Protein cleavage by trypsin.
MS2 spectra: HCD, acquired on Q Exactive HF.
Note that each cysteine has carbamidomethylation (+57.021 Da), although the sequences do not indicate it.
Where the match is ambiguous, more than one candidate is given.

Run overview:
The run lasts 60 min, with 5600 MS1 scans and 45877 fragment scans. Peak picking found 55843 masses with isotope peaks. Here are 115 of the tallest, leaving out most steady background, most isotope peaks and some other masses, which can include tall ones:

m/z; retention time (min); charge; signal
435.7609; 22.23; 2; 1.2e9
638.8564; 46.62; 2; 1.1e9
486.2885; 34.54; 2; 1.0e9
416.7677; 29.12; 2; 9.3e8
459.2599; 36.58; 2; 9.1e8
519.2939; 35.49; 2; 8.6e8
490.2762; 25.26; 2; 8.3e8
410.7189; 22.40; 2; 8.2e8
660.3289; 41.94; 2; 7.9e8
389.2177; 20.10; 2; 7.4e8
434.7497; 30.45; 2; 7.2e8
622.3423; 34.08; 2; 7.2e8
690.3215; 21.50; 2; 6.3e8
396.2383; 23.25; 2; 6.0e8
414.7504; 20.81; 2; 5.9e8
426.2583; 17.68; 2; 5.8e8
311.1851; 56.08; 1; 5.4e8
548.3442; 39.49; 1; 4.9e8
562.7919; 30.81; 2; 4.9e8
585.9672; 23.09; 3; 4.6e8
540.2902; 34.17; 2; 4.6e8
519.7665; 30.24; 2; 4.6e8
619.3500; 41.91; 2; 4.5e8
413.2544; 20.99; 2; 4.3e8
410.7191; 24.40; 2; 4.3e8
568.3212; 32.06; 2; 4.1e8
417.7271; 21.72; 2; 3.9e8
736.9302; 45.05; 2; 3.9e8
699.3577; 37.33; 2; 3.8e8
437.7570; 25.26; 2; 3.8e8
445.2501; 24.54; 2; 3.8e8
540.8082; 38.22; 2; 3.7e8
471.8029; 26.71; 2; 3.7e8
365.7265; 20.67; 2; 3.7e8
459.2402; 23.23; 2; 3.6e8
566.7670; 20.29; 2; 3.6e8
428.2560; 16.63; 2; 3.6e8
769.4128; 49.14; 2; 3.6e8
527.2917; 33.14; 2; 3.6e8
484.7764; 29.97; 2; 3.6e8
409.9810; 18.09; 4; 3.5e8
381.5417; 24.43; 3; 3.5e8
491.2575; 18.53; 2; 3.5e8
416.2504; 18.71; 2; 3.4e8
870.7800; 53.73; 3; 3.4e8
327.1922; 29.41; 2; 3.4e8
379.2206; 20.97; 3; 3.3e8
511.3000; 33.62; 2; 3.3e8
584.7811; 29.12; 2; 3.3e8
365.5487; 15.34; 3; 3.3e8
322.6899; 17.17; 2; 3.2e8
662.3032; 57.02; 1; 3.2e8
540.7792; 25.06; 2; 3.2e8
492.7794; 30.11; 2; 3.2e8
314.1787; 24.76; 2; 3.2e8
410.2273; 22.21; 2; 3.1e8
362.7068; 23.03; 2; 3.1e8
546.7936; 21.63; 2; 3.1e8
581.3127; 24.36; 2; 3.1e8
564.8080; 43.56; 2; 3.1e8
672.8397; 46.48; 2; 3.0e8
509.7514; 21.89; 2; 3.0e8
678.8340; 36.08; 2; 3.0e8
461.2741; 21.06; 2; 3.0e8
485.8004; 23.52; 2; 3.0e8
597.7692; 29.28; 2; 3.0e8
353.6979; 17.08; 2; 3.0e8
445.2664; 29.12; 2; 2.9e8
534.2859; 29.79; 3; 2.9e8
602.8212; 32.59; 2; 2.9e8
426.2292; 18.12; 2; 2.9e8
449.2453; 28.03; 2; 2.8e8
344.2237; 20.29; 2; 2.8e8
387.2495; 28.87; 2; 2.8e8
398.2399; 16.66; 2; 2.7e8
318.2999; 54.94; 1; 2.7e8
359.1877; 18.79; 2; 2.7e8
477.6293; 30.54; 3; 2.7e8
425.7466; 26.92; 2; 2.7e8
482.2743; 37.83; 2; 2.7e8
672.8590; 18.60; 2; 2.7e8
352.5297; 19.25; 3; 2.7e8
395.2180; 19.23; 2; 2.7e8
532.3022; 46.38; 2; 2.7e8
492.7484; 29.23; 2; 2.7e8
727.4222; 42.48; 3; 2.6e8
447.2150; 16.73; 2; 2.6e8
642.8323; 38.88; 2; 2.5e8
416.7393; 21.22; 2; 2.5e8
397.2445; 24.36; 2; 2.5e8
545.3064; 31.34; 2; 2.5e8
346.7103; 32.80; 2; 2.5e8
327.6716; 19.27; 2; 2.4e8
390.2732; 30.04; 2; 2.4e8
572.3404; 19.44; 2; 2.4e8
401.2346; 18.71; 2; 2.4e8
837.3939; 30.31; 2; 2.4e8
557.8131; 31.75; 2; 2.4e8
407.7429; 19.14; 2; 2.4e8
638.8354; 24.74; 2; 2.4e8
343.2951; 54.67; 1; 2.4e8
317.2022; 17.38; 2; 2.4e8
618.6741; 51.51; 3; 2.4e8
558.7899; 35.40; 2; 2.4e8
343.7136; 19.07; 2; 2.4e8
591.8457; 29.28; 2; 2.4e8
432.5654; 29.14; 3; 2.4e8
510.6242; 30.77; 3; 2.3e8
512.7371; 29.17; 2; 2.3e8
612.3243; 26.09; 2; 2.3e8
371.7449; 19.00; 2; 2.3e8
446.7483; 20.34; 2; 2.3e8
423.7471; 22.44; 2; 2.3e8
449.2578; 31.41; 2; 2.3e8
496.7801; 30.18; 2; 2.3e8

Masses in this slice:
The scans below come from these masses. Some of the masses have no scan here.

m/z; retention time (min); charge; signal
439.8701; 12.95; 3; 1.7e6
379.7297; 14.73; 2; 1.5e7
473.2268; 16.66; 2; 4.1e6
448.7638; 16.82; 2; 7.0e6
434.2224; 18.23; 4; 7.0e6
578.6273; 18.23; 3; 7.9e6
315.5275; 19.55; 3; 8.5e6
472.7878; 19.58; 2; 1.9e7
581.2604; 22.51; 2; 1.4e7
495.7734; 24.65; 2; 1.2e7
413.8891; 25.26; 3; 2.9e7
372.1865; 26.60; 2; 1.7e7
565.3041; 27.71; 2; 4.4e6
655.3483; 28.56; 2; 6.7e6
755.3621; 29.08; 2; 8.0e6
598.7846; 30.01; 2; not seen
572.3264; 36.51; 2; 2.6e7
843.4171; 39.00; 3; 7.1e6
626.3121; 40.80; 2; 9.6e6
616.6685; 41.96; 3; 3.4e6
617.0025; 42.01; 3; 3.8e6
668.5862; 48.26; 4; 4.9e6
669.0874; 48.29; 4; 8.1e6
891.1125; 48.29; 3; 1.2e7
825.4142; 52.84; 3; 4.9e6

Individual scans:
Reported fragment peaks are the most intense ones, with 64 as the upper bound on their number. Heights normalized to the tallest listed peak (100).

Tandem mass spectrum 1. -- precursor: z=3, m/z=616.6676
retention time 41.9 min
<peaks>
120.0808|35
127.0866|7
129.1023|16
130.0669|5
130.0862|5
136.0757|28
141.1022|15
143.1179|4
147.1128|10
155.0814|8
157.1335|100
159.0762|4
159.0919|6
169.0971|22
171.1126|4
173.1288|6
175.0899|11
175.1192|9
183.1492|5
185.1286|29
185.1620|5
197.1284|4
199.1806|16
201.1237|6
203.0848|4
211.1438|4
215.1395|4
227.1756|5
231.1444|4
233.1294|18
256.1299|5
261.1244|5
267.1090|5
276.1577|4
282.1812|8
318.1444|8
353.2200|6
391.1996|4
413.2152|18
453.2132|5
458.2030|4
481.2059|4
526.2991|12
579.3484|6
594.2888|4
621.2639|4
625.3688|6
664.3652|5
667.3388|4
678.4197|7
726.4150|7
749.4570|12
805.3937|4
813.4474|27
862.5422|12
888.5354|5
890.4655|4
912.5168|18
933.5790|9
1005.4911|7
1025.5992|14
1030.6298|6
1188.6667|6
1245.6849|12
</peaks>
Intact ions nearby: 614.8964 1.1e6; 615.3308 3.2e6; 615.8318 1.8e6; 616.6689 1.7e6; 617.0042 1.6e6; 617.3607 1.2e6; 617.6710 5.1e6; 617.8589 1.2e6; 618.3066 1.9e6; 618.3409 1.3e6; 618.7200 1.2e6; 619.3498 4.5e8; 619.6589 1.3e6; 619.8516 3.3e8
Peptide call: AITGPYGYLVSTVLHEK (near certain)
Peak labels: 147.11 y(1), 276.16 y(2), 413.22 y(3), 526.30 y(4), 625.37 y(5), 726.42 y(6), 813.45 y(7), 912.52 y(8), 1025.60 y(9), 1188.67 y(10), 1245.68 y(11), 185.13 b(2), 129.10 y(1)-H2O, 130.09 y(1)-NH3, 130.07 y(2)-NH3++, 805.39 b(8)-H2O, 157.13 a(2), 127.09 int(GP-CO), 155.08 int(GP), 159.08 int(TG), 173.13 int(TV-CO), 197.13 int(IT-H2O), 201.12 int(TV), 215.14 int(IT), 233.13 int(PY-CO), 256.13 int(TGP), 261.12 int(PY), 267.11 int(HE), 318.14 int(GPY), 481.21 int(PYGY), 594.29 int(PYGYL), 136.08 immonium Y

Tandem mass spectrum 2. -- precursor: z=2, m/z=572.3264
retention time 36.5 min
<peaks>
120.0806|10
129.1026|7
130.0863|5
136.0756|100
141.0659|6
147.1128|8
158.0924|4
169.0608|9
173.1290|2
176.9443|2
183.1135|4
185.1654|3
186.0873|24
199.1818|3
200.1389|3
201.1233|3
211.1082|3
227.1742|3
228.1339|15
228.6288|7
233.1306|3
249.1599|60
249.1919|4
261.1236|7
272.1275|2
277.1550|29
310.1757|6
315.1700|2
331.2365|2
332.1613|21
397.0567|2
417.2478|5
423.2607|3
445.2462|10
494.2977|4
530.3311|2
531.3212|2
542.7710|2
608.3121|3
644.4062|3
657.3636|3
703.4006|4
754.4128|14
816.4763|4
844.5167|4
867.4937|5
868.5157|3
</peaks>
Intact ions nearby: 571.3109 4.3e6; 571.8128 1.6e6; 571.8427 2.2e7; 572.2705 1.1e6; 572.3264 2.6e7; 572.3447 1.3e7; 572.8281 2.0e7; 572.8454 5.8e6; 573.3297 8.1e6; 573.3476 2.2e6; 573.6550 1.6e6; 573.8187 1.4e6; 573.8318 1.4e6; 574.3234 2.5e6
Peptide call: YLLPYAIYK (near certain)
Peak labels: 147.11 y(1), 310.18 y(2), 423.26 y(3), 494.30 y(4), 657.36 y(5), 754.41 y(6), 867.49 y(7), 277.16 b(2), 129.10 y(1)-H2O, 130.09 y(1)-NH3, 249.16 a(2), 199.18 int(LL-CO), 227.17 int(LL), 233.13 int(PY-CO), 261.12 int(PY), 332.16 int(PYA), 445.25 int(LPYA), 608.31 int(PYAIY), 136.08 immonium Y

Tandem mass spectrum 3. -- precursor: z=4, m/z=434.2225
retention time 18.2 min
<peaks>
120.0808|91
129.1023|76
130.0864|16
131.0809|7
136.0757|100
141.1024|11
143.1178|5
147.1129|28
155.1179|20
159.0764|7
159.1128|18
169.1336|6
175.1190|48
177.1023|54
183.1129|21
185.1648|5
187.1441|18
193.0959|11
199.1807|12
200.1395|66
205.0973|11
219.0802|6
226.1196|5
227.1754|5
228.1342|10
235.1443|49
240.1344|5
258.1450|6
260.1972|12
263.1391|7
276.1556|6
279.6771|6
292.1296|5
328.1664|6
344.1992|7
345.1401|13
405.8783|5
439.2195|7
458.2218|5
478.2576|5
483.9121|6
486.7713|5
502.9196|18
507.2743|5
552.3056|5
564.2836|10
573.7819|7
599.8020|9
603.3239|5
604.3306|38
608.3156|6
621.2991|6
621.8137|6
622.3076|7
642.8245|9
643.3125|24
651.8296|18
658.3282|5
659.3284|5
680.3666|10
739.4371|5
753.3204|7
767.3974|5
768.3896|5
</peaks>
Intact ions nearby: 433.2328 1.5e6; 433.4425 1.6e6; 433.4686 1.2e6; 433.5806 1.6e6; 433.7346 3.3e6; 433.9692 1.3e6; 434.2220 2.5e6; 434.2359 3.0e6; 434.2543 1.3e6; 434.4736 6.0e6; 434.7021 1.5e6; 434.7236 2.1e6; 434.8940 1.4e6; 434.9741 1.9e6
Peptide call: NLGFSAGDREENIRR (near certain)
Peak labels: 175.12 y(1), 279.68 y(4)++, 344.20 y(5)++, 486.77 y(7)++, 608.32 y(10)++, 405.88 y(10)+++, 651.83 y(11)++, 483.91 y(12)+++, 502.92 y(13)+++, 228.13 b(2), 478.26 y(7)-NH3++, 564.28 y(9)-NH3++, 599.80 y(10)-NH3++, 642.82 y(11)-H2O++, 643.31 y(11)-NH3++, 200.14 a(2), 292.13 int(GFS), 120.08 immonium F

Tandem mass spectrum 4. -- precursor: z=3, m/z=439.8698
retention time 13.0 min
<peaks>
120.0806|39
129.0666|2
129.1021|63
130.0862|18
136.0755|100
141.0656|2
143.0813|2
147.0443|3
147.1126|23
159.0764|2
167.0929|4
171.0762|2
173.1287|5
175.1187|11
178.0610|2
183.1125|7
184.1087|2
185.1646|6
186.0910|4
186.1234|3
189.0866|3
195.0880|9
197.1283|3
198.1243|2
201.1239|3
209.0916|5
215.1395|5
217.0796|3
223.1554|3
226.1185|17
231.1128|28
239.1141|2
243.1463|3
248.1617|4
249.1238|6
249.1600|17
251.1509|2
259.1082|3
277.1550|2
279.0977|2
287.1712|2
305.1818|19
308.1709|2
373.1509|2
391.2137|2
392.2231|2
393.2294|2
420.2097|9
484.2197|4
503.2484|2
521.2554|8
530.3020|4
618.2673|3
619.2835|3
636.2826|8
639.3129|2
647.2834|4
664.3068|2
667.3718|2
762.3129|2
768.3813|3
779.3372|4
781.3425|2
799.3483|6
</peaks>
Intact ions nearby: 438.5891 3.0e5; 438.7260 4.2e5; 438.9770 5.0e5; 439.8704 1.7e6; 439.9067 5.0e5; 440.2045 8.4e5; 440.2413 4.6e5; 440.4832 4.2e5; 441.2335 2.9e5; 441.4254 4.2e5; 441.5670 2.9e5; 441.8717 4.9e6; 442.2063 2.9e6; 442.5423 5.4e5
Peptide call: EFNKYDTDGTK (near certain)
Peak labels: 147.11 y(1), 248.16 y(2), 305.18 y(3), 420.21 y(4), 521.26 y(5), 636.28 y(6), 799.35 y(7), 129.10 y(1)-H2O, 130.09 y(1)-NH3, 287.17 y(3)-H2O, 503.25 y(5)-H2O, 618.27 y(6)-H2O, 781.34 y(7)-H2O, 259.11 b(2)-H2O, 373.15 b(3)-H2O, 664.31 b(5)-H2O, 779.34 b(6)-H2O, 249.12 a(2), 141.07 int(GT-H2O), 159.08 int(GT), 189.09 int(DT-CO), 217.08 int(DT), 243.15 int(NK), 279.10 int(YD), 120.08 immonium F, 136.08 immonium Y

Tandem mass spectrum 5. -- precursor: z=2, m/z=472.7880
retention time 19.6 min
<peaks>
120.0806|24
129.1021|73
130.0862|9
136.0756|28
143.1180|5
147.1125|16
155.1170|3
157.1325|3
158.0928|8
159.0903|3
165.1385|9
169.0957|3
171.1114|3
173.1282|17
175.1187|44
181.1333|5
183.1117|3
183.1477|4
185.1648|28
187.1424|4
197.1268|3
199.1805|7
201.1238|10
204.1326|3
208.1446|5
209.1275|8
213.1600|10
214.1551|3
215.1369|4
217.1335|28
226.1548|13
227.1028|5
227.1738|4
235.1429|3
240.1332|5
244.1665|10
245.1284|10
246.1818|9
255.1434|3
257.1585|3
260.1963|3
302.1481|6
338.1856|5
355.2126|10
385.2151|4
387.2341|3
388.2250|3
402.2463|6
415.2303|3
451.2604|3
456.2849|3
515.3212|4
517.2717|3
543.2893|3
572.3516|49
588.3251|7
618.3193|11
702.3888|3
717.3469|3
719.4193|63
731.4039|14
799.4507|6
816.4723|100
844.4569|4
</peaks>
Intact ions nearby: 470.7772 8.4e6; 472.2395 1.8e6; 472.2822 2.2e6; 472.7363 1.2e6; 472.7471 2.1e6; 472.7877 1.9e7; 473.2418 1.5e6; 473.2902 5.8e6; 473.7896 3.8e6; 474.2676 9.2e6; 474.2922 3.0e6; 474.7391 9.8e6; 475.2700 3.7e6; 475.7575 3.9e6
Peptide call: KPFGIQVR (near certain)
Peak labels: 175.12 y(1), 402.25 y(3), 572.35 y(5), 719.42 y(6), 816.47 y(7), 226.15 b(2), 158.09 y(1)-NH3, 257.16 y(2)-NH3, 385.22 y(3)-NH3, 702.39 y(6)-NH3, 799.45 y(7)-NH3, 208.14 b(2)-H2O, 209.13 b(2)-NH3, 355.21 b(3)-H2O, 143.12 int(GI-CO), 171.11 int(GI), 217.13 int(PF-CO), 245.13 int(PF), 302.15 int(PFG), 415.23 int(PFGI), 543.29 int(PFGIQ), 120.08 immonium F

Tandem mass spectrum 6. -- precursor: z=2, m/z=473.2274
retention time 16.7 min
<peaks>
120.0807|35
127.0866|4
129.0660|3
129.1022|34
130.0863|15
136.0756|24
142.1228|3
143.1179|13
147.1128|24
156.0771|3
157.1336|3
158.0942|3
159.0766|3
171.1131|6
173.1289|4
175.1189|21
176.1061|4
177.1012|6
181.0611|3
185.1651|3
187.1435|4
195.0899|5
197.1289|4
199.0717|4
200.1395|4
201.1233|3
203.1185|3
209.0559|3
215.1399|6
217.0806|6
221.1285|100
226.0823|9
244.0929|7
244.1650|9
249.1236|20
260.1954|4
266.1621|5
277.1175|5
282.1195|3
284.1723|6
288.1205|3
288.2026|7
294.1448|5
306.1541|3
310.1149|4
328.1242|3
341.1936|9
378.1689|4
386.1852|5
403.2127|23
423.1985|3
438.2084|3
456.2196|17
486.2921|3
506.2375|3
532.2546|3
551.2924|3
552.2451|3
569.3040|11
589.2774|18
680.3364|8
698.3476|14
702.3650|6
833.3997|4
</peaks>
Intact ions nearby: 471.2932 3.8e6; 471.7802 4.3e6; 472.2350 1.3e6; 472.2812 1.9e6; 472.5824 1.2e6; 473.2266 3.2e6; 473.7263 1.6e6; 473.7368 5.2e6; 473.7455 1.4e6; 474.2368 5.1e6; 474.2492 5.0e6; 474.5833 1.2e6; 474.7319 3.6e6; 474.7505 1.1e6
Peptide call: ENLGEPMR (near certain)
Peak labels: 175.12 y(1), 403.21 y(3), 532.25 y(4), 589.28 y(5), 702.37 y(6), 244.09 b(2), 158.09 y(1)-NH3, 386.19 y(3)-NH3, 226.08 b(2)-H2O

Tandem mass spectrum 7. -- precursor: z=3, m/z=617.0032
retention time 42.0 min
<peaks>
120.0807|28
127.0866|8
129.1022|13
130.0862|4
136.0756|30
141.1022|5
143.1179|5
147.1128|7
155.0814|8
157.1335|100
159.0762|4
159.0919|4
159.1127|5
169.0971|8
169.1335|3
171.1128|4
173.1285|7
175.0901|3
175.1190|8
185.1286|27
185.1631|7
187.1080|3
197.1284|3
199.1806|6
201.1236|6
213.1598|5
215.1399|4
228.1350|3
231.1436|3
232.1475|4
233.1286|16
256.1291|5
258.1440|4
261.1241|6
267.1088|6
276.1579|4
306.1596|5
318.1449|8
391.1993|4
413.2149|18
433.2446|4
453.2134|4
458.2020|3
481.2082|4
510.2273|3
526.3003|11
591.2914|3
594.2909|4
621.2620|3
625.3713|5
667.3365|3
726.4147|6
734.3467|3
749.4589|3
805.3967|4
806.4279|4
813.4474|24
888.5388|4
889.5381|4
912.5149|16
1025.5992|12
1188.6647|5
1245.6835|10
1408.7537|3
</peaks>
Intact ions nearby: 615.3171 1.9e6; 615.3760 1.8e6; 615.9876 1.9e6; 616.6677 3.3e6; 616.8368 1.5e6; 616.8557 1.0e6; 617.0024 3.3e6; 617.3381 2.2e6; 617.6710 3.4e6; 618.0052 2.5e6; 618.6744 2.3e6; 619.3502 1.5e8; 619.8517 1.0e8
Peptide call: AITGPYGYLVSTVLHEK with an M+1 precursor (near certain)
Peak labels: 147.11 y(1), 276.16 y(2), 413.21 y(3), 526.30 y(4), 625.37 y(5), 726.41 y(6), 813.45 y(7), 912.51 y(8), 1025.60 y(9), 1188.66 y(10), 1245.68 y(11), 1408.75 y(12), 185.13 b(2), 129.10 y(1)-H2O, 130.09 y(1)-NH3, 258.14 y(2)-H2O, 805.40 b(8)-H2O, 157.13 a(2), 127.09 int(GP-CO), 155.08 int(GP), 159.08 int(TG), 159.11 int(VS-CO), 169.10 int(VS-H2O), 173.13 int(TV-CO), 185.16 int(LV-CO), 187.11 int(VS), 197.13 int(IT-H2O), 201.12 int(TV), 213.16 int(LV), 215.14 int(IT), 233.13 int(PY-CO), 256.13 int(TGP), 261.12 int(PY), 267.11 int(HE), 318.14 int(GPY), 433.24 int(GYLV), 481.21 int(PYGY), 594.29 int(PYGYL), 136.08 immonium Y

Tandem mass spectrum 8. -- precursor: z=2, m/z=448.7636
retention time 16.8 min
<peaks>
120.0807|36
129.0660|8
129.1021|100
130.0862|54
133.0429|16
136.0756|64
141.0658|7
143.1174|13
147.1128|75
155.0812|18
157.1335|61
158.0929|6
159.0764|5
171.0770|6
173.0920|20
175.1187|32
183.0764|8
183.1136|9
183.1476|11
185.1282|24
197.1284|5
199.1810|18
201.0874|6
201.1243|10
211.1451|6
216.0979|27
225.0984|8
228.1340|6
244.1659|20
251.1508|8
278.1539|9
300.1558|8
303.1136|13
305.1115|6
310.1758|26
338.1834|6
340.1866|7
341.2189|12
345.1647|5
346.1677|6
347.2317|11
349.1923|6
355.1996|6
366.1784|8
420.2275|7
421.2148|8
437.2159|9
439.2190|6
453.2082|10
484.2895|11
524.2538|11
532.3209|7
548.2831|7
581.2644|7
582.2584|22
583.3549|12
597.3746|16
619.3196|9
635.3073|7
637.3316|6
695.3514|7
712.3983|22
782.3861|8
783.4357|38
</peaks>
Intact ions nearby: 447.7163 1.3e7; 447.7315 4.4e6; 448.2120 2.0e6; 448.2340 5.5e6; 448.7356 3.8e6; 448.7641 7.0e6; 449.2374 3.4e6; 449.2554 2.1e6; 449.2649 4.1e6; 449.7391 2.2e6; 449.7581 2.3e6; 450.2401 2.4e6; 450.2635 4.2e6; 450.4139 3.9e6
Peptide call: IADLHSIK (near certain)
Peak labels: 147.11 y(1), 347.23 y(3), 484.29 y(4), 597.37 y(5), 712.40 y(6), 783.44 y(7), 185.13 b(2), 300.16 b(3), 637.33 b(6), 129.10 y(1)-H2O, 130.09 y(1)-NH3, 619.32 b(6)-H2O, 157.13 a(2), 338.18 int(LHS), 366.18 int(DLH), 437.22 int(ADLH), 453.21 int(DLHS)

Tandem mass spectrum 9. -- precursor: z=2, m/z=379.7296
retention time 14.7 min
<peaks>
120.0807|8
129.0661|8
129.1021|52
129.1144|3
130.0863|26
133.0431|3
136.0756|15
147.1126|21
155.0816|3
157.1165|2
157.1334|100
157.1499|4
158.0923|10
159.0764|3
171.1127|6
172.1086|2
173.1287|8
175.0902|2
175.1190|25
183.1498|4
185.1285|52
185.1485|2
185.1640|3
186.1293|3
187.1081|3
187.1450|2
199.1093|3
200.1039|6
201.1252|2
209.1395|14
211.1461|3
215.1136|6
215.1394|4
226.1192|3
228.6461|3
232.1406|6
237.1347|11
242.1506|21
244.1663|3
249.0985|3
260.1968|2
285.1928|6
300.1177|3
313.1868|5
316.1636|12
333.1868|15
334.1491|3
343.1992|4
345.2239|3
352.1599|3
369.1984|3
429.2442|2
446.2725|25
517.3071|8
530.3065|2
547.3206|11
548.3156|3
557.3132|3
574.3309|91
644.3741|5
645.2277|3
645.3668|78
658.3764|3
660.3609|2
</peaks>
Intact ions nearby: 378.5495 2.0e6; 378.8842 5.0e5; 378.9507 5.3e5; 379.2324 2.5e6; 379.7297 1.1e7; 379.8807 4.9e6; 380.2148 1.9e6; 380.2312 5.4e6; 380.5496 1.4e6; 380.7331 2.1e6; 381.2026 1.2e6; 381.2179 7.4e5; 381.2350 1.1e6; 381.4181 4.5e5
Peptide call: IAGAITGR (near certain)
Peak labels: 175.12 y(1), 232.14 y(2), 333.19 y(3), 446.27 y(4), 517.31 y(5), 574.33 y(6), 645.37 y(7), 185.13 b(2), 242.15 b(3), 313.19 b(4), 158.09 y(1)-NH3, 215.11 y(2)-NH3, 316.16 y(3)-NH3, 429.24 y(4)-NH3, 157.13 a(2), 285.19 a(4), 129.07 int(AG), 159.08 int(TG), 187.15 int(IT-CO), 200.10 int(AGA), 215.14 int(IT), 343.20 int(GAIT), 129.11 immonium R

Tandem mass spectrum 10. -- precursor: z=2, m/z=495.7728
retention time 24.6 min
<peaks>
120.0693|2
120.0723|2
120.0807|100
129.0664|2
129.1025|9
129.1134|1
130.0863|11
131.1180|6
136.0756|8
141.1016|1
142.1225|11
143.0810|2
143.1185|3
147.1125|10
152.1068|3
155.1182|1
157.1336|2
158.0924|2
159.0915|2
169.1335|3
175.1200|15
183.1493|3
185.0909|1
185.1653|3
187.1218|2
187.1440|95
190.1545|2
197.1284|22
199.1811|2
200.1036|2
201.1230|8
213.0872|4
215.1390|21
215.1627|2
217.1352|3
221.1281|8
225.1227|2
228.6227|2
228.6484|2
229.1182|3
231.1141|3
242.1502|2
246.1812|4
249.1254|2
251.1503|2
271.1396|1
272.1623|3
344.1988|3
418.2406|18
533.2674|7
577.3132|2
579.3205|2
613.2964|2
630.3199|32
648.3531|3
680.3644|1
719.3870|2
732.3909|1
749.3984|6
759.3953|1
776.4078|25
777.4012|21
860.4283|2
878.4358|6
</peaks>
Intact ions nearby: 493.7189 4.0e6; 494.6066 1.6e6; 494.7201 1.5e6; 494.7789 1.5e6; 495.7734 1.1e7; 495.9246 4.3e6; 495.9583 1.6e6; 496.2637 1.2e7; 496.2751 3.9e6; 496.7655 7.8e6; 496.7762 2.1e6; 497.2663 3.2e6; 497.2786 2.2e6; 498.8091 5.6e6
Peptide call: TIGAAAMSLR (likely)
Peak labels: 175.12 y(1), 577.31 y(5), 648.35 y(6), 719.39 y(7), 776.41 y(8), 215.14 b(2), 272.16 b(3), 158.09 y(1)-NH3, 197.13 b(2)-H2O, 187.14 a(2), 200.10 int(GAA), 242.15 int(IGA), 271.14 int(GAAA), 129.11 immonium R

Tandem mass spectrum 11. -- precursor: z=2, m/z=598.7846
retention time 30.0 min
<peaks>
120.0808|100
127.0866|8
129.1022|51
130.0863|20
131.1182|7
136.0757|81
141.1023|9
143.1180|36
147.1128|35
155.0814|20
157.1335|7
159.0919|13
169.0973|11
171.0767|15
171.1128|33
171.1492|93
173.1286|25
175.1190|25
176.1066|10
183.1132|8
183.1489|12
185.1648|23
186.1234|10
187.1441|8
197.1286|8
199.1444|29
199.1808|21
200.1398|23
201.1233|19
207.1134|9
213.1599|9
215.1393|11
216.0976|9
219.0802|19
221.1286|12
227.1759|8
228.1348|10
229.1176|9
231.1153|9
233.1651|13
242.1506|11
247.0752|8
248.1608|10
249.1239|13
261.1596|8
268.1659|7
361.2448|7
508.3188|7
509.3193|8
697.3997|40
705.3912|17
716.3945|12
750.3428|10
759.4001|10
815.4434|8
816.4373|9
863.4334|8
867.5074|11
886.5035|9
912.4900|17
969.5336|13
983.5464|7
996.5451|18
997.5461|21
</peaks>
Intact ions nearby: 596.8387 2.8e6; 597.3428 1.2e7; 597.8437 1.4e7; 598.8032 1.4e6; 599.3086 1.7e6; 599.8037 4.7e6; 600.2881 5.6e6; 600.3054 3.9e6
Peptide call: no confident match

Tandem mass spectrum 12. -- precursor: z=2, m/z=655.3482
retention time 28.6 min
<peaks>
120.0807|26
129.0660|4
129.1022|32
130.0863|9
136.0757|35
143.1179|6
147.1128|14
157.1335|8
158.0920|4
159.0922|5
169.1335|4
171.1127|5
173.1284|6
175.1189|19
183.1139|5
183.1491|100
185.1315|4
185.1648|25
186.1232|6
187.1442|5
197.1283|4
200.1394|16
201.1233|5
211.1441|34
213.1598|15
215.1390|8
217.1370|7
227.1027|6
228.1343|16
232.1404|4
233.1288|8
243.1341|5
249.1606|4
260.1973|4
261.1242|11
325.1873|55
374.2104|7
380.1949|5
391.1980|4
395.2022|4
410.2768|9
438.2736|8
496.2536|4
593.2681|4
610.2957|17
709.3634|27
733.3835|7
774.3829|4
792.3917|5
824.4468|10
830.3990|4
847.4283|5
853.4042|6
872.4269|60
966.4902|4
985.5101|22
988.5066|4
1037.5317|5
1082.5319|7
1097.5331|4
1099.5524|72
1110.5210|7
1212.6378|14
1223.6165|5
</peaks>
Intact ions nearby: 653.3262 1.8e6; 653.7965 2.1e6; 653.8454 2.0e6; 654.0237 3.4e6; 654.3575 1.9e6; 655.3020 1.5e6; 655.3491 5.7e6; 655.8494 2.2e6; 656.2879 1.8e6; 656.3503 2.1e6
Peptide call: PINIYVNTYGR (near certain)
Peak labels: 175.12 y(1), 232.14 y(2), 395.20 y(3), 496.25 y(4), 610.30 y(5), 709.36 y(6), 872.43 y(7), 985.51 y(8), 1099.55 y(9), 1212.64 y(10), 211.14 b(2), 325.19 b(3), 438.27 b(4), 158.09 y(1)-NH3, 593.27 y(5)-NH3, 1082.53 y(9)-NH3, 183.15 a(2), 410.28 a(4), 200.14 int(IN-CO), 228.13 int(IN), 391.20 int(NIY), 136.08 immonium Y

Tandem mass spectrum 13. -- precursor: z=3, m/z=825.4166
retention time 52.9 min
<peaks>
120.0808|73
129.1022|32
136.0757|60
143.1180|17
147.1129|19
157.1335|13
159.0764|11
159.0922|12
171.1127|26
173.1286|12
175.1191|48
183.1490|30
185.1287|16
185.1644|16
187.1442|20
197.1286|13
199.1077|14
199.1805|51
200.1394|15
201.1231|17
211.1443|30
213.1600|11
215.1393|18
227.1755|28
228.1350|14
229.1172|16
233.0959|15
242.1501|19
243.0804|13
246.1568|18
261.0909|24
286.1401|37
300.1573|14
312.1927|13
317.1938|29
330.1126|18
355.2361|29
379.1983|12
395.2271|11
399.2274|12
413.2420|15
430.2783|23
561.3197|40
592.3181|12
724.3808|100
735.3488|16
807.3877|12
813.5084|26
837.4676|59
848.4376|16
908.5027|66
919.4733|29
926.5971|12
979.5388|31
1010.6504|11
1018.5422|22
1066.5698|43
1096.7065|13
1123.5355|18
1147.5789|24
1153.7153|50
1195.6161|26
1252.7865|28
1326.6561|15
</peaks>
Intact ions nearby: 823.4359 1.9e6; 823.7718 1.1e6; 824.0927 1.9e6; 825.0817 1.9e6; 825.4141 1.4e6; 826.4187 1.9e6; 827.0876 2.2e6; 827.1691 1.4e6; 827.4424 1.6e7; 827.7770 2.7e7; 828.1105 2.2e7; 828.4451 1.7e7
Peptide call: LIQYGCLAVEMESAALYMLAAR with an M+1 precursor (near certain)
Peak labels: 175.12 y(1), 246.16 y(2), 317.19 y(3), 430.28 y(4), 561.32 y(5), 724.38 y(6), 837.47 y(7), 908.50 y(8), 979.54 y(9), 1066.57 y(10), 1195.62 y(11), 1326.66 y(12), 227.18 b(2), 355.24 b(3), 735.35 b(6), 848.44 b(7), 919.47 b(8), 1018.54 b(9), 1147.58 b(10), 199.18 a(2), 143.12 int(AV-CO), 157.13 int(LA-CO), 159.08 int(SA), 171.11 int(AV), 185.13 int(LA), 201.12 int(VE-CO), 229.12 int(VE), 233.10 int(EM-CO), 242.15 int(IQ), 243.08 int(EM-H2O), 261.09 int(EM), 300.16 int(AVE), 413.24 int(LAVE), 136.08 immonium Y

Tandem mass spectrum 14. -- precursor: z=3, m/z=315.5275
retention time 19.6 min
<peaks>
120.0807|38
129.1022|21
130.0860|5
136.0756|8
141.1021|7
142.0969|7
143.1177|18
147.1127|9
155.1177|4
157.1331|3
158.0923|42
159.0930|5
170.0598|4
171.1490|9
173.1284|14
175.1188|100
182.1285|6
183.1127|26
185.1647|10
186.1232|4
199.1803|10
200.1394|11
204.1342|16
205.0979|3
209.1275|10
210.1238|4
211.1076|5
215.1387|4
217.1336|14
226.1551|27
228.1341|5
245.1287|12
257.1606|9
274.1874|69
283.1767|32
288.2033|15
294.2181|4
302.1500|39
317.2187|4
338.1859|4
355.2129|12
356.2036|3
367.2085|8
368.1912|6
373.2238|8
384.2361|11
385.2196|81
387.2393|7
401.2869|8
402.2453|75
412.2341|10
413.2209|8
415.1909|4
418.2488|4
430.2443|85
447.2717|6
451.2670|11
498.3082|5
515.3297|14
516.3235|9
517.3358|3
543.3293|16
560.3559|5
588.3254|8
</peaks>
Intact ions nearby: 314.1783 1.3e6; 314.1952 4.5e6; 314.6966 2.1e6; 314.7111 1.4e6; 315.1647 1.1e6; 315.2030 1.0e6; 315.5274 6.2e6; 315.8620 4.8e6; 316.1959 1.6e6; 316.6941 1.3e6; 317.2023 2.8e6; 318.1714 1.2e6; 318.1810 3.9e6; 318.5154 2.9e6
Same neutral mass as scan 5, at another charge and at about the same time. The peaks in common include that scan's b(2), y(1) and y(3).
Peptide call: KPFGIQVR (near certain)
Peak labels: 175.12 y(1), 274.19 y(2), 402.25 y(3), 515.33 y(4), 226.16 b(2), 373.22 b(3), 430.24 b(4), 543.33 b(5), 158.09 y(1)-NH3, 257.16 y(2)-NH3, 384.24 y(3)-H2O, 385.22 y(3)-NH3, 498.31 y(4)-NH3, 209.13 b(2)-NH3, 355.21 b(3)-H2O, 412.23 b(4)-H2O, 413.22 b(4)-NH3, 200.14 int(QV-CO), 205.10 int(FG), 217.13 int(PF-CO), 228.13 int(QV), 245.13 int(PF), 302.15 int(PFG), 120.08 immonium F

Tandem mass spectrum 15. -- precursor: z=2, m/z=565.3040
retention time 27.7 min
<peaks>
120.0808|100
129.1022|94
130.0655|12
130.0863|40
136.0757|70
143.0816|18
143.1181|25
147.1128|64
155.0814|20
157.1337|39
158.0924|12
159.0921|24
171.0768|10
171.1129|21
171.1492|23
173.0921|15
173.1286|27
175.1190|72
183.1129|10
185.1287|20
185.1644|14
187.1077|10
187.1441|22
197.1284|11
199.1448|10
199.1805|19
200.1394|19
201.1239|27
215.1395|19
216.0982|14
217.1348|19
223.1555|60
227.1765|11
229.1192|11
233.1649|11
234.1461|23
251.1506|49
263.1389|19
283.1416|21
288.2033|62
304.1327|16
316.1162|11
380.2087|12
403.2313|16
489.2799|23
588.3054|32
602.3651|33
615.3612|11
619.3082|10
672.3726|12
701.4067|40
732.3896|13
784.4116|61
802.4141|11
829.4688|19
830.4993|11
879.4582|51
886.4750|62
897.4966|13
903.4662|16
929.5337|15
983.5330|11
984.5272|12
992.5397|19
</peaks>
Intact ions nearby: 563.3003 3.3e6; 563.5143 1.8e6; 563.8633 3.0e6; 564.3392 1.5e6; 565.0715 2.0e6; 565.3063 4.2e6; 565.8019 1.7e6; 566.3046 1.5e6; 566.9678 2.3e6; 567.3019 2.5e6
Peptide call: HLFITDIDR (near certain)
Peak labels: 175.12 y(1), 403.23 y(3), 619.31 y(5), 732.39 y(6), 879.46 y(7), 992.54 y(8), 251.15 b(2), 158.09 y(1)-NH3, 380.21 b(3)-H2O, 223.16 a(2), 120.08 immonium F

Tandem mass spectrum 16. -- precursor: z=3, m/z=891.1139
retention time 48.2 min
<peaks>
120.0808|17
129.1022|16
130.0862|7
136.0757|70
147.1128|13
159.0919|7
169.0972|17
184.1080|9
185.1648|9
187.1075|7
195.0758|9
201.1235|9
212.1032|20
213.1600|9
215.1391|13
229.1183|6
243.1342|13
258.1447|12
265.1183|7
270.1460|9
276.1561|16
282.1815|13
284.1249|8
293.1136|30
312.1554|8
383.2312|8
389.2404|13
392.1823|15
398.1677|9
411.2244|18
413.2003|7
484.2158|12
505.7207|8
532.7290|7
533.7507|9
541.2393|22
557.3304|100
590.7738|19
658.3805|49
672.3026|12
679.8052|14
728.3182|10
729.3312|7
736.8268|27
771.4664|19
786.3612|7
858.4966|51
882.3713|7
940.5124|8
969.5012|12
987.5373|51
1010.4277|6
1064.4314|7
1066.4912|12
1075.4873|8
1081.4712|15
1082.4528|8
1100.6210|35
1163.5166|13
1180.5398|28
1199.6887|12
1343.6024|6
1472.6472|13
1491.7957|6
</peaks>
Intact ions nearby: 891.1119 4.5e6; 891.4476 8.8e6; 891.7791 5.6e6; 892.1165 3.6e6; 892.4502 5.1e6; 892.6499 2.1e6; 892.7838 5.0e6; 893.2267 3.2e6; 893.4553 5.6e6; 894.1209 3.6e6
Peptide call: NPGEAEFHQAVYEVLESITPAIEK (near certain)
Peak labels: 147.11 y(1), 276.16 y(2), 389.24 y(3), 557.33 y(5), 658.38 y(6), 771.47 y(7), 858.50 y(8), 987.54 y(9), 1100.62 y(10), 1199.69 y(11), 1491.80 y(13), 212.10 b(2), 398.17 b(4), 882.37 b(8), 1010.43 b(9), 505.72 b(9)++, 1081.47 b(10), 541.24 b(10)++, 1180.54 b(11), 590.77 b(11)++, 1343.60 b(12), 672.30 b(12)++, 1472.65 b(13), 736.83 b(13)++, 786.36 b(14)++, 129.10 y(1)-H2O, 130.09 y(1)-NH3, 258.14 y(2)-H2O, 195.08 b(2)-NH3, 532.73 b(10)-NH3++, 1163.52 b(11)-NH3, 728.32 b(13)-NH3++, 184.11 a(2), 169.10 int(PA), 185.16 int(VL-CO), 201.12 int(SI), 213.16 int(VL), 215.14 int(IT), 229.12 int(EV), 243.13 int(LE), 265.12 int(YE-CO), 270.15 int(TPA), 282.18 int(PAI), 284.12 int(PGE), 293.11 int(YE), 383.23 int(ITPA), 392.18 int(VYE), 411.22 int(PAIE), 120.08 immonium F, 136.08 immonium Y

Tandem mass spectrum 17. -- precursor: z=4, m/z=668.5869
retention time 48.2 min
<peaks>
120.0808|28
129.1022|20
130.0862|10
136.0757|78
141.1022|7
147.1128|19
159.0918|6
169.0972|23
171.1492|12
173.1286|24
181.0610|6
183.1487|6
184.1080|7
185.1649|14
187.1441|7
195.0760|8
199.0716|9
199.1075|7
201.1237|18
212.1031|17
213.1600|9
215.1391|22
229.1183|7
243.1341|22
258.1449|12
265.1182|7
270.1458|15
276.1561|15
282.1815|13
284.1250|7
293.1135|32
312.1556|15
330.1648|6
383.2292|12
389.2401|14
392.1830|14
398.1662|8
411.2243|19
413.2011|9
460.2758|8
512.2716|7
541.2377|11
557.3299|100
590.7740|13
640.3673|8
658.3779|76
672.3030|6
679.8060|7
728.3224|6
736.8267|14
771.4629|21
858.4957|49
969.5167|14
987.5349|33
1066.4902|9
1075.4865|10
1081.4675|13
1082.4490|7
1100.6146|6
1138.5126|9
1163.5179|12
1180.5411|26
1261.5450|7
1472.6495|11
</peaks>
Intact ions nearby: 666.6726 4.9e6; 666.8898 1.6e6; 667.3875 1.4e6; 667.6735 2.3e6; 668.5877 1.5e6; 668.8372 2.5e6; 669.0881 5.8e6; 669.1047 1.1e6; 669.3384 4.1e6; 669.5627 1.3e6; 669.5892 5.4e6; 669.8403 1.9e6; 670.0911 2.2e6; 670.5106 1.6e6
Same neutral mass as scan 16, in a different charge state and at about the same time. Recurring here: that scan's y(2), y(3), y(5), y(6), y(7), y(8), y(9) and y(10).
Peptide call: NPGEAEFHQAVYEVLESITPAIEK (near certain)
Peak labels: 147.11 y(1), 276.16 y(2), 389.24 y(3), 460.28 y(4), 557.33 y(5), 658.38 y(6), 771.46 y(7), 858.50 y(8), 987.53 y(9), 1100.61 y(10), 212.10 b(2), 398.17 b(4), 1081.47 b(10), 541.24 b(10)++, 1180.54 b(11), 590.77 b(11)++, 672.30 b(12)++, 1472.65 b(13), 736.83 b(13)++, 129.10 y(1)-H2O, 130.09 y(1)-NH3, 258.14 y(2)-H2O, 640.37 y(6)-H2O, 969.52 y(9)-H2O, 195.08 b(2)-NH3, 1163.52 b(11)-NH3, 184.11 a(2), 141.10 int(PA-CO), 169.10 int(PA), 173.13 int(SI-CO), 185.16 int(VL-CO), 187.14 int(IT-CO), 199.11 int(TP), 201.12 int(SI), 213.16 int(VL), 215.14 int(IT), 229.12 int(EV), 243.13 int(LE), 265.12 int(YE-CO), 270.15 int(TPA), 282.18 int(PAI), 284.13 int(PGE), 293.11 int(YE), 312.16 int(LES-H2O), 330.16 int(LES), 383.23 int(ITPA), 392.18 int(VYE), 411.22 int(PAIE), 120.08 immonium F, 136.08 immonium Y

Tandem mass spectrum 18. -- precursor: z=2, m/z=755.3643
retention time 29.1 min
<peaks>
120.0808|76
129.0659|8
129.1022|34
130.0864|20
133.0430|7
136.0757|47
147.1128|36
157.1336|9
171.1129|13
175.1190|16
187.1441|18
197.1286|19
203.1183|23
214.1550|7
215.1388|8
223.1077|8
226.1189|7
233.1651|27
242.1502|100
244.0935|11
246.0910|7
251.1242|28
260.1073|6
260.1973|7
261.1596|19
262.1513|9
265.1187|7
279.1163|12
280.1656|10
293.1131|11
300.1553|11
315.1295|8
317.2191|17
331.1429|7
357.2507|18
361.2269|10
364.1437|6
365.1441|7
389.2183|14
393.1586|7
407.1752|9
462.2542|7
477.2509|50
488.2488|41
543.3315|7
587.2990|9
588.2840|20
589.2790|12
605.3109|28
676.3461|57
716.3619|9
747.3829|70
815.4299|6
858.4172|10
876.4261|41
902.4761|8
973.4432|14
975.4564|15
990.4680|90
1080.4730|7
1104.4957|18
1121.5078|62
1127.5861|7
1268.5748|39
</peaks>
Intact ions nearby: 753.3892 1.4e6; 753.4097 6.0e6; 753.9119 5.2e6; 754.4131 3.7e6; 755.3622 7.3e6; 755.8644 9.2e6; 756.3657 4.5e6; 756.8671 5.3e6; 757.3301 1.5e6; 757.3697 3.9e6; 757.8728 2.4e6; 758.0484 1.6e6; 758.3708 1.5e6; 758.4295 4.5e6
Peptide call: GAIFMNEAAQCGLK (near certain)
Peak labels: 147.11 y(1), 260.20 y(2), 317.22 y(3), 477.25 y(4), 605.31 y(5), 676.35 y(6), 747.38 y(7), 876.43 y(8), 990.47 y(9), 1121.51 y(10), 1268.57 y(11), 129.07 b(2), 242.15 b(3), 389.22 b(4), 129.10 y(1)-H2O, 130.09 y(1)-NH3, 588.28 y(5)-NH3, 858.42 y(8)-H2O, 973.44 y(9)-NH3, 214.16 a(3), 361.23 a(4), 171.11 int(GL), 233.17 int(IF-CO), 244.09 int(NE), 246.09 int(MN), 261.16 int(IF), 279.12 int(FM), 315.13 int(NEA), 331.14 int(CGL), 393.16 int(FMN), 120.08 immonium F, 133.04 immonium C(cam)

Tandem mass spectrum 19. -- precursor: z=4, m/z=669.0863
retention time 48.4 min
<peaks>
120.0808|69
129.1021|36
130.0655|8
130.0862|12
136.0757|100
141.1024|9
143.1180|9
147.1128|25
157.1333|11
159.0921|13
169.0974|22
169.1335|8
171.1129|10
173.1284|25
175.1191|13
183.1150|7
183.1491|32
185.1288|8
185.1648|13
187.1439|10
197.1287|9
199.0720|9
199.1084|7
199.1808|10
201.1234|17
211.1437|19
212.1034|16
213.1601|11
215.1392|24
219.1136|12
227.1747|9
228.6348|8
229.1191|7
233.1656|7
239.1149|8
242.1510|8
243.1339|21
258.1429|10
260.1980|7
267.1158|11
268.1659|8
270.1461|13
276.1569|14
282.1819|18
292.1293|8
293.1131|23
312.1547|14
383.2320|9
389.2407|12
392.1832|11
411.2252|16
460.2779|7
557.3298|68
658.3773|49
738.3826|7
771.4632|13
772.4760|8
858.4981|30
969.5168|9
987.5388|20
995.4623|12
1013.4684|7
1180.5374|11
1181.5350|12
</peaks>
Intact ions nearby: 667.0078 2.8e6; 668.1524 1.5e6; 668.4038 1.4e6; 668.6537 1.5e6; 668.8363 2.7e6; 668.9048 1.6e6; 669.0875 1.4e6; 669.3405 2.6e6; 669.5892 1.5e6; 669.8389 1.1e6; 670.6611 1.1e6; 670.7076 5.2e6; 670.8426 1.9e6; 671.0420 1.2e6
Peptide call: NPGEAEFHQAVYEVLESITPAIEK with an M+2 precursor (very likely)
Peak labels: 147.11 y(1), 276.16 y(2), 389.24 y(3), 460.28 y(4), 557.33 y(5), 658.38 y(6), 771.46 y(7), 858.50 y(8), 987.54 y(9), 212.10 b(2), 1180.54 b(11), 129.10 y(1)-H2O, 130.09 y(1)-NH3, 258.14 y(2)-H2O, 969.52 y(9)-H2O, 141.10 int(PA-CO), 143.12 int(AV-CO), 157.13 int(AI-CO), 169.10 int(PA), 171.11 int(AV), 173.13 int(SI-CO), 183.12 int(SI-H2O), 185.13 int(AI), 185.16 int(VL-CO), 187.14 int(IT-CO), 197.13 int(IT-H2O), 199.11 int(TP), 201.12 int(SI), 213.16 int(VL), 215.14 int(IT), 229.12 int(EV), 243.13 int(LE), 270.15 int(TPA), 282.18 int(PAI), 293.11 int(YE), 383.23 int(ITPA), 392.18 int(VYE), 411.23 int(PAIE), 120.08 immonium F, 136.08 immonium Y, 1181.54 b(11) iso1

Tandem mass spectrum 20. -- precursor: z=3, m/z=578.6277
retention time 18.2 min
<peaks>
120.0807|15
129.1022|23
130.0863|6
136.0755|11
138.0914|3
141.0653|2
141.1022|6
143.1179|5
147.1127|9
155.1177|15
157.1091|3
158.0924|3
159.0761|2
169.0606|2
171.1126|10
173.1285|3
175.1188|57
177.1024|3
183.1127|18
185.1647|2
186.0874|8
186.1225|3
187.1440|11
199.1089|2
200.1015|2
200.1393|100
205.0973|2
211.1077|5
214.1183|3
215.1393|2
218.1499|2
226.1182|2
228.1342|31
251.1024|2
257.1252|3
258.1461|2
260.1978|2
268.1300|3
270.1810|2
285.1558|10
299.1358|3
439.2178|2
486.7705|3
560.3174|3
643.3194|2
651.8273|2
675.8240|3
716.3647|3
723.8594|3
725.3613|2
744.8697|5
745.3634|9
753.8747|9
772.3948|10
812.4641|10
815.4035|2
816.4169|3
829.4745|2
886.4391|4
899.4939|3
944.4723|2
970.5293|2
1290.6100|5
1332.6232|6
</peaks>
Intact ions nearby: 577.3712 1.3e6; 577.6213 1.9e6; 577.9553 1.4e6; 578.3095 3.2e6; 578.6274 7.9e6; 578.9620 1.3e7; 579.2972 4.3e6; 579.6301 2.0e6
Same neutral mass as scan 3, in a different charge state and at about the same time. Shared peaks include scan 3's b(2), y(1), y(7)++ and y(11)++.
Peptide call: NLGFSAGDREENIRR (very likely)
Peak labels: 175.12 y(1), 486.77 y(7)++, 651.83 y(11)++, 725.36 y(12)++, 753.87 y(13)++, 228.13 b(2), 285.16 b(3), 157.11 y(1)-H2O, 158.09 y(1)-NH3, 643.32 y(11)-NH3++, 716.36 y(12)-H2O++, 744.87 y(13)-H2O++, 745.36 y(13)-NH3++, 211.11 b(2)-NH3, 268.13 b(3)-NH3, 200.14 a(2), 141.07 int(SA-H2O), 143.12 int(LG-CO), 159.08 int(SA), 171.11 int(LG), 177.10 int(GF-CO), 205.10 int(GF), 120.08 immonium F

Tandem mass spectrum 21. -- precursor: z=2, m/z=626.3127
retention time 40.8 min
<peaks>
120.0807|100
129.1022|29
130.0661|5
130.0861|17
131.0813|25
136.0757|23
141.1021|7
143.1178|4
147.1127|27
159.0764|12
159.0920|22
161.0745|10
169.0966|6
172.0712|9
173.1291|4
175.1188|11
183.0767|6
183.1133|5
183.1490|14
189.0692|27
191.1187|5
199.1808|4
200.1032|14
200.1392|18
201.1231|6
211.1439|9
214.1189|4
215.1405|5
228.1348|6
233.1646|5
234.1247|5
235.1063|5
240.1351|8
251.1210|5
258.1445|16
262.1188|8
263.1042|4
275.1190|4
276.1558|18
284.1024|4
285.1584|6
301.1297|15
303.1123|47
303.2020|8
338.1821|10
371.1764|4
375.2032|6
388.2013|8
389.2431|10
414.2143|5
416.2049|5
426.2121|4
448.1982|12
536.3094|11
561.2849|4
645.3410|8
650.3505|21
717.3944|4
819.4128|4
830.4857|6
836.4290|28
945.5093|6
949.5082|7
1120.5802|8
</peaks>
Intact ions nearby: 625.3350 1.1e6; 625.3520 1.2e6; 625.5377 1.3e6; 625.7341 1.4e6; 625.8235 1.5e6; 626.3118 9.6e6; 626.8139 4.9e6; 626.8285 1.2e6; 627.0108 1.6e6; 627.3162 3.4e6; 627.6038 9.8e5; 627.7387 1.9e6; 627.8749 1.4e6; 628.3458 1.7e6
Peptide call: MGNLWNFIEK (near certain)
Peak labels: 147.11 y(1), 276.16 y(2), 389.24 y(3), 536.31 y(4), 650.35 y(5), 836.43 y(6), 949.51 y(7), 1120.58 y(9), 189.07 b(2), 303.11 b(3), 129.10 y(1)-H2O, 130.09 y(1)-NH3, 258.14 y(2)-H2O, 161.07 a(2), 275.12 a(3), 172.07 int(GN), 200.14 int(NL-CO), 228.13 int(NL), 234.12 int(NF-CO), 262.12 int(NF), 285.16 int(GNL), 301.13 int(WN), 375.20 int(NFI), 414.21 int(NLW), 448.20 int(WNF), 561.28 int(LWNF), 120.08 immonium F, 159.09 immonium W

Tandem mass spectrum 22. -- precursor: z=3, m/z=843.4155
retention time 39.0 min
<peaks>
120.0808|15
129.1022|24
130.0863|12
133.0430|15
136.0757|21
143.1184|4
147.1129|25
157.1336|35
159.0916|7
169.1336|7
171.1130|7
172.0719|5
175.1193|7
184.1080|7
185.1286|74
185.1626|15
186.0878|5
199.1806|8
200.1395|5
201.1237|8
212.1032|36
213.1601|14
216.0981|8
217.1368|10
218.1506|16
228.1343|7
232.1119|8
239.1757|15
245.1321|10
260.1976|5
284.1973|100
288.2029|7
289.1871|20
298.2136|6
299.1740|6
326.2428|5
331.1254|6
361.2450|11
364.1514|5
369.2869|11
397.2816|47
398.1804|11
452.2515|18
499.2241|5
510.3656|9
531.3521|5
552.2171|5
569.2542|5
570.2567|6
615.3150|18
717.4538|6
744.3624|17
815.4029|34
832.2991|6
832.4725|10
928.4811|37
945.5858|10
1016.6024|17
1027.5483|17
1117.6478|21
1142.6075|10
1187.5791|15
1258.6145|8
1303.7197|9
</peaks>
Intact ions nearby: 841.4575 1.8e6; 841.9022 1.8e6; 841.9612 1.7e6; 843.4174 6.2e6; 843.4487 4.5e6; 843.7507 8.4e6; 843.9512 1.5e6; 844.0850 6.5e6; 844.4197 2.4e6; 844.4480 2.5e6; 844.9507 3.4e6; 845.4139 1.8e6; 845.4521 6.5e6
Peptide call: ALVIIGGDDSNTNACVLAEYYAAK (near certain)
Peak labels: 147.11 y(1), 218.15 y(2), 289.19 y(3), 452.25 y(4), 615.32 y(5), 744.36 y(6), 815.40 y(7), 928.48 y(8), 1027.55 y(9), 1187.58 y(10), 1258.61 y(11), 185.13 b(2), 284.20 b(3), 397.28 b(4), 510.37 b(5), 129.10 y(1)-H2O, 130.09 y(1)-NH3, 200.14 y(2)-H2O, 201.12 y(2)-NH3, 157.13 a(2), 369.29 a(4), 143.12 int(IG-CO), 171.11 int(IG), 186.09 int(NA), 213.16 int(LV), 216.10 int(NT), 228.13 int(IGG), 326.24 int(LVI), 364.15 int(AEY), 133.04 immonium C(cam), 136.08 immonium Y

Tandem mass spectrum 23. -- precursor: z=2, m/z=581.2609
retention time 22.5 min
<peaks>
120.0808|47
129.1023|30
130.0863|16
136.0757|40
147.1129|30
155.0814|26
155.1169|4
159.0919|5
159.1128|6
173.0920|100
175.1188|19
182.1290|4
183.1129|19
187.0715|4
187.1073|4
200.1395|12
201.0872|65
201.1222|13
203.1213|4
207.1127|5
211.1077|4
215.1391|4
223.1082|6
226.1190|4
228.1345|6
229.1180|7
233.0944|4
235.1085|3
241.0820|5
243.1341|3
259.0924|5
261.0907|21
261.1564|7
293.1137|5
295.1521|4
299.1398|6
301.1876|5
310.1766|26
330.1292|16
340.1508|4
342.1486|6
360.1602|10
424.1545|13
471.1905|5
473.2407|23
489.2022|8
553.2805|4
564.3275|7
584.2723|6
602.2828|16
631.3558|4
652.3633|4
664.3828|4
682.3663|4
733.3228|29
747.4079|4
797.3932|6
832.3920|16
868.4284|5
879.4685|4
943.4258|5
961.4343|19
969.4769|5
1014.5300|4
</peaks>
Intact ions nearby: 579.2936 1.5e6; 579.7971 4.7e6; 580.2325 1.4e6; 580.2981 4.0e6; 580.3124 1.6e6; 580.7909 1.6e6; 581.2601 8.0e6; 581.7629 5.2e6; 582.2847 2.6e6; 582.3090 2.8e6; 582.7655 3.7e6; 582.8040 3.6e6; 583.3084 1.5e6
Peptide call: AEEVMEYYK (near certain)
Peak labels: 147.11 y(1), 310.18 y(2), 473.24 y(3), 602.28 y(4), 733.32 y(5), 832.39 y(6), 961.43 y(7), 201.09 b(2), 330.13 b(3), 129.10 y(1)-H2O, 130.09 y(1)-NH3, 584.27 y(4)-H2O, 943.43 y(7)-H2O, 173.09 a(2), 201.12 int(EV-CO), 211.11 int(EV-H2O), 229.12 int(EV), 233.09 int(ME-CO), 241.08 int(EE-H2O), 259.09 int(EE), 261.09 int(ME), 293.11 int(EY), 342.15 int(EVM-H2O), 360.16 int(EVM), 424.15 int(MEY), 489.20 int(EEVM), 136.08 immonium Y

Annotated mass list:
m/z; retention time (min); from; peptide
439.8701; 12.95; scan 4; EFNKYDTDGTK
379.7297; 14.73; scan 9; IAGAITGR
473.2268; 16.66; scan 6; ENLGEPMR
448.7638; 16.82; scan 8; IADLHSIK
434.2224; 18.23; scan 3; NLGFSAGDREENIRR
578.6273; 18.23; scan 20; NLGFSAGDREENIRR
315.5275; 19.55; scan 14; KPFGIQVR
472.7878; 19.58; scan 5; KPFGIQVR
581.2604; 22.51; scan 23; AEEVMEYYK
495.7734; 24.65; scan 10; TIGAAAMSLR (uncertain)
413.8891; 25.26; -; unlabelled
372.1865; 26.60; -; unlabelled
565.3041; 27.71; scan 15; HLFITDIDR
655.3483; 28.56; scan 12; PINIYVNTYGR
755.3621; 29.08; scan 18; GAIFMNEAAQCGLK
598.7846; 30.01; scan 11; unlabelled
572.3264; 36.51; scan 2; YLLPYAIYK
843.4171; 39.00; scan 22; ALVIIGGDDSNTNACVLAEYYAAK
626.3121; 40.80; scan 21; MGNLWNFIEK
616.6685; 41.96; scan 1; AITGPYGYLVSTVLHEK
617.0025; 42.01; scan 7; AITGPYGYLVSTVLHEK with an M+1 precursor
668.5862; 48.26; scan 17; NPGEAEFHQAVYEVLESITPAIEK
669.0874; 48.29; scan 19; NPGEAEFHQAVYEVLESITPAIEK with an M+2 precursor
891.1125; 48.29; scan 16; NPGEAEFHQAVYEVLESITPAIEK
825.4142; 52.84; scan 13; LIQYGCLAVEMESAALYMLAAR with an M+1 precursor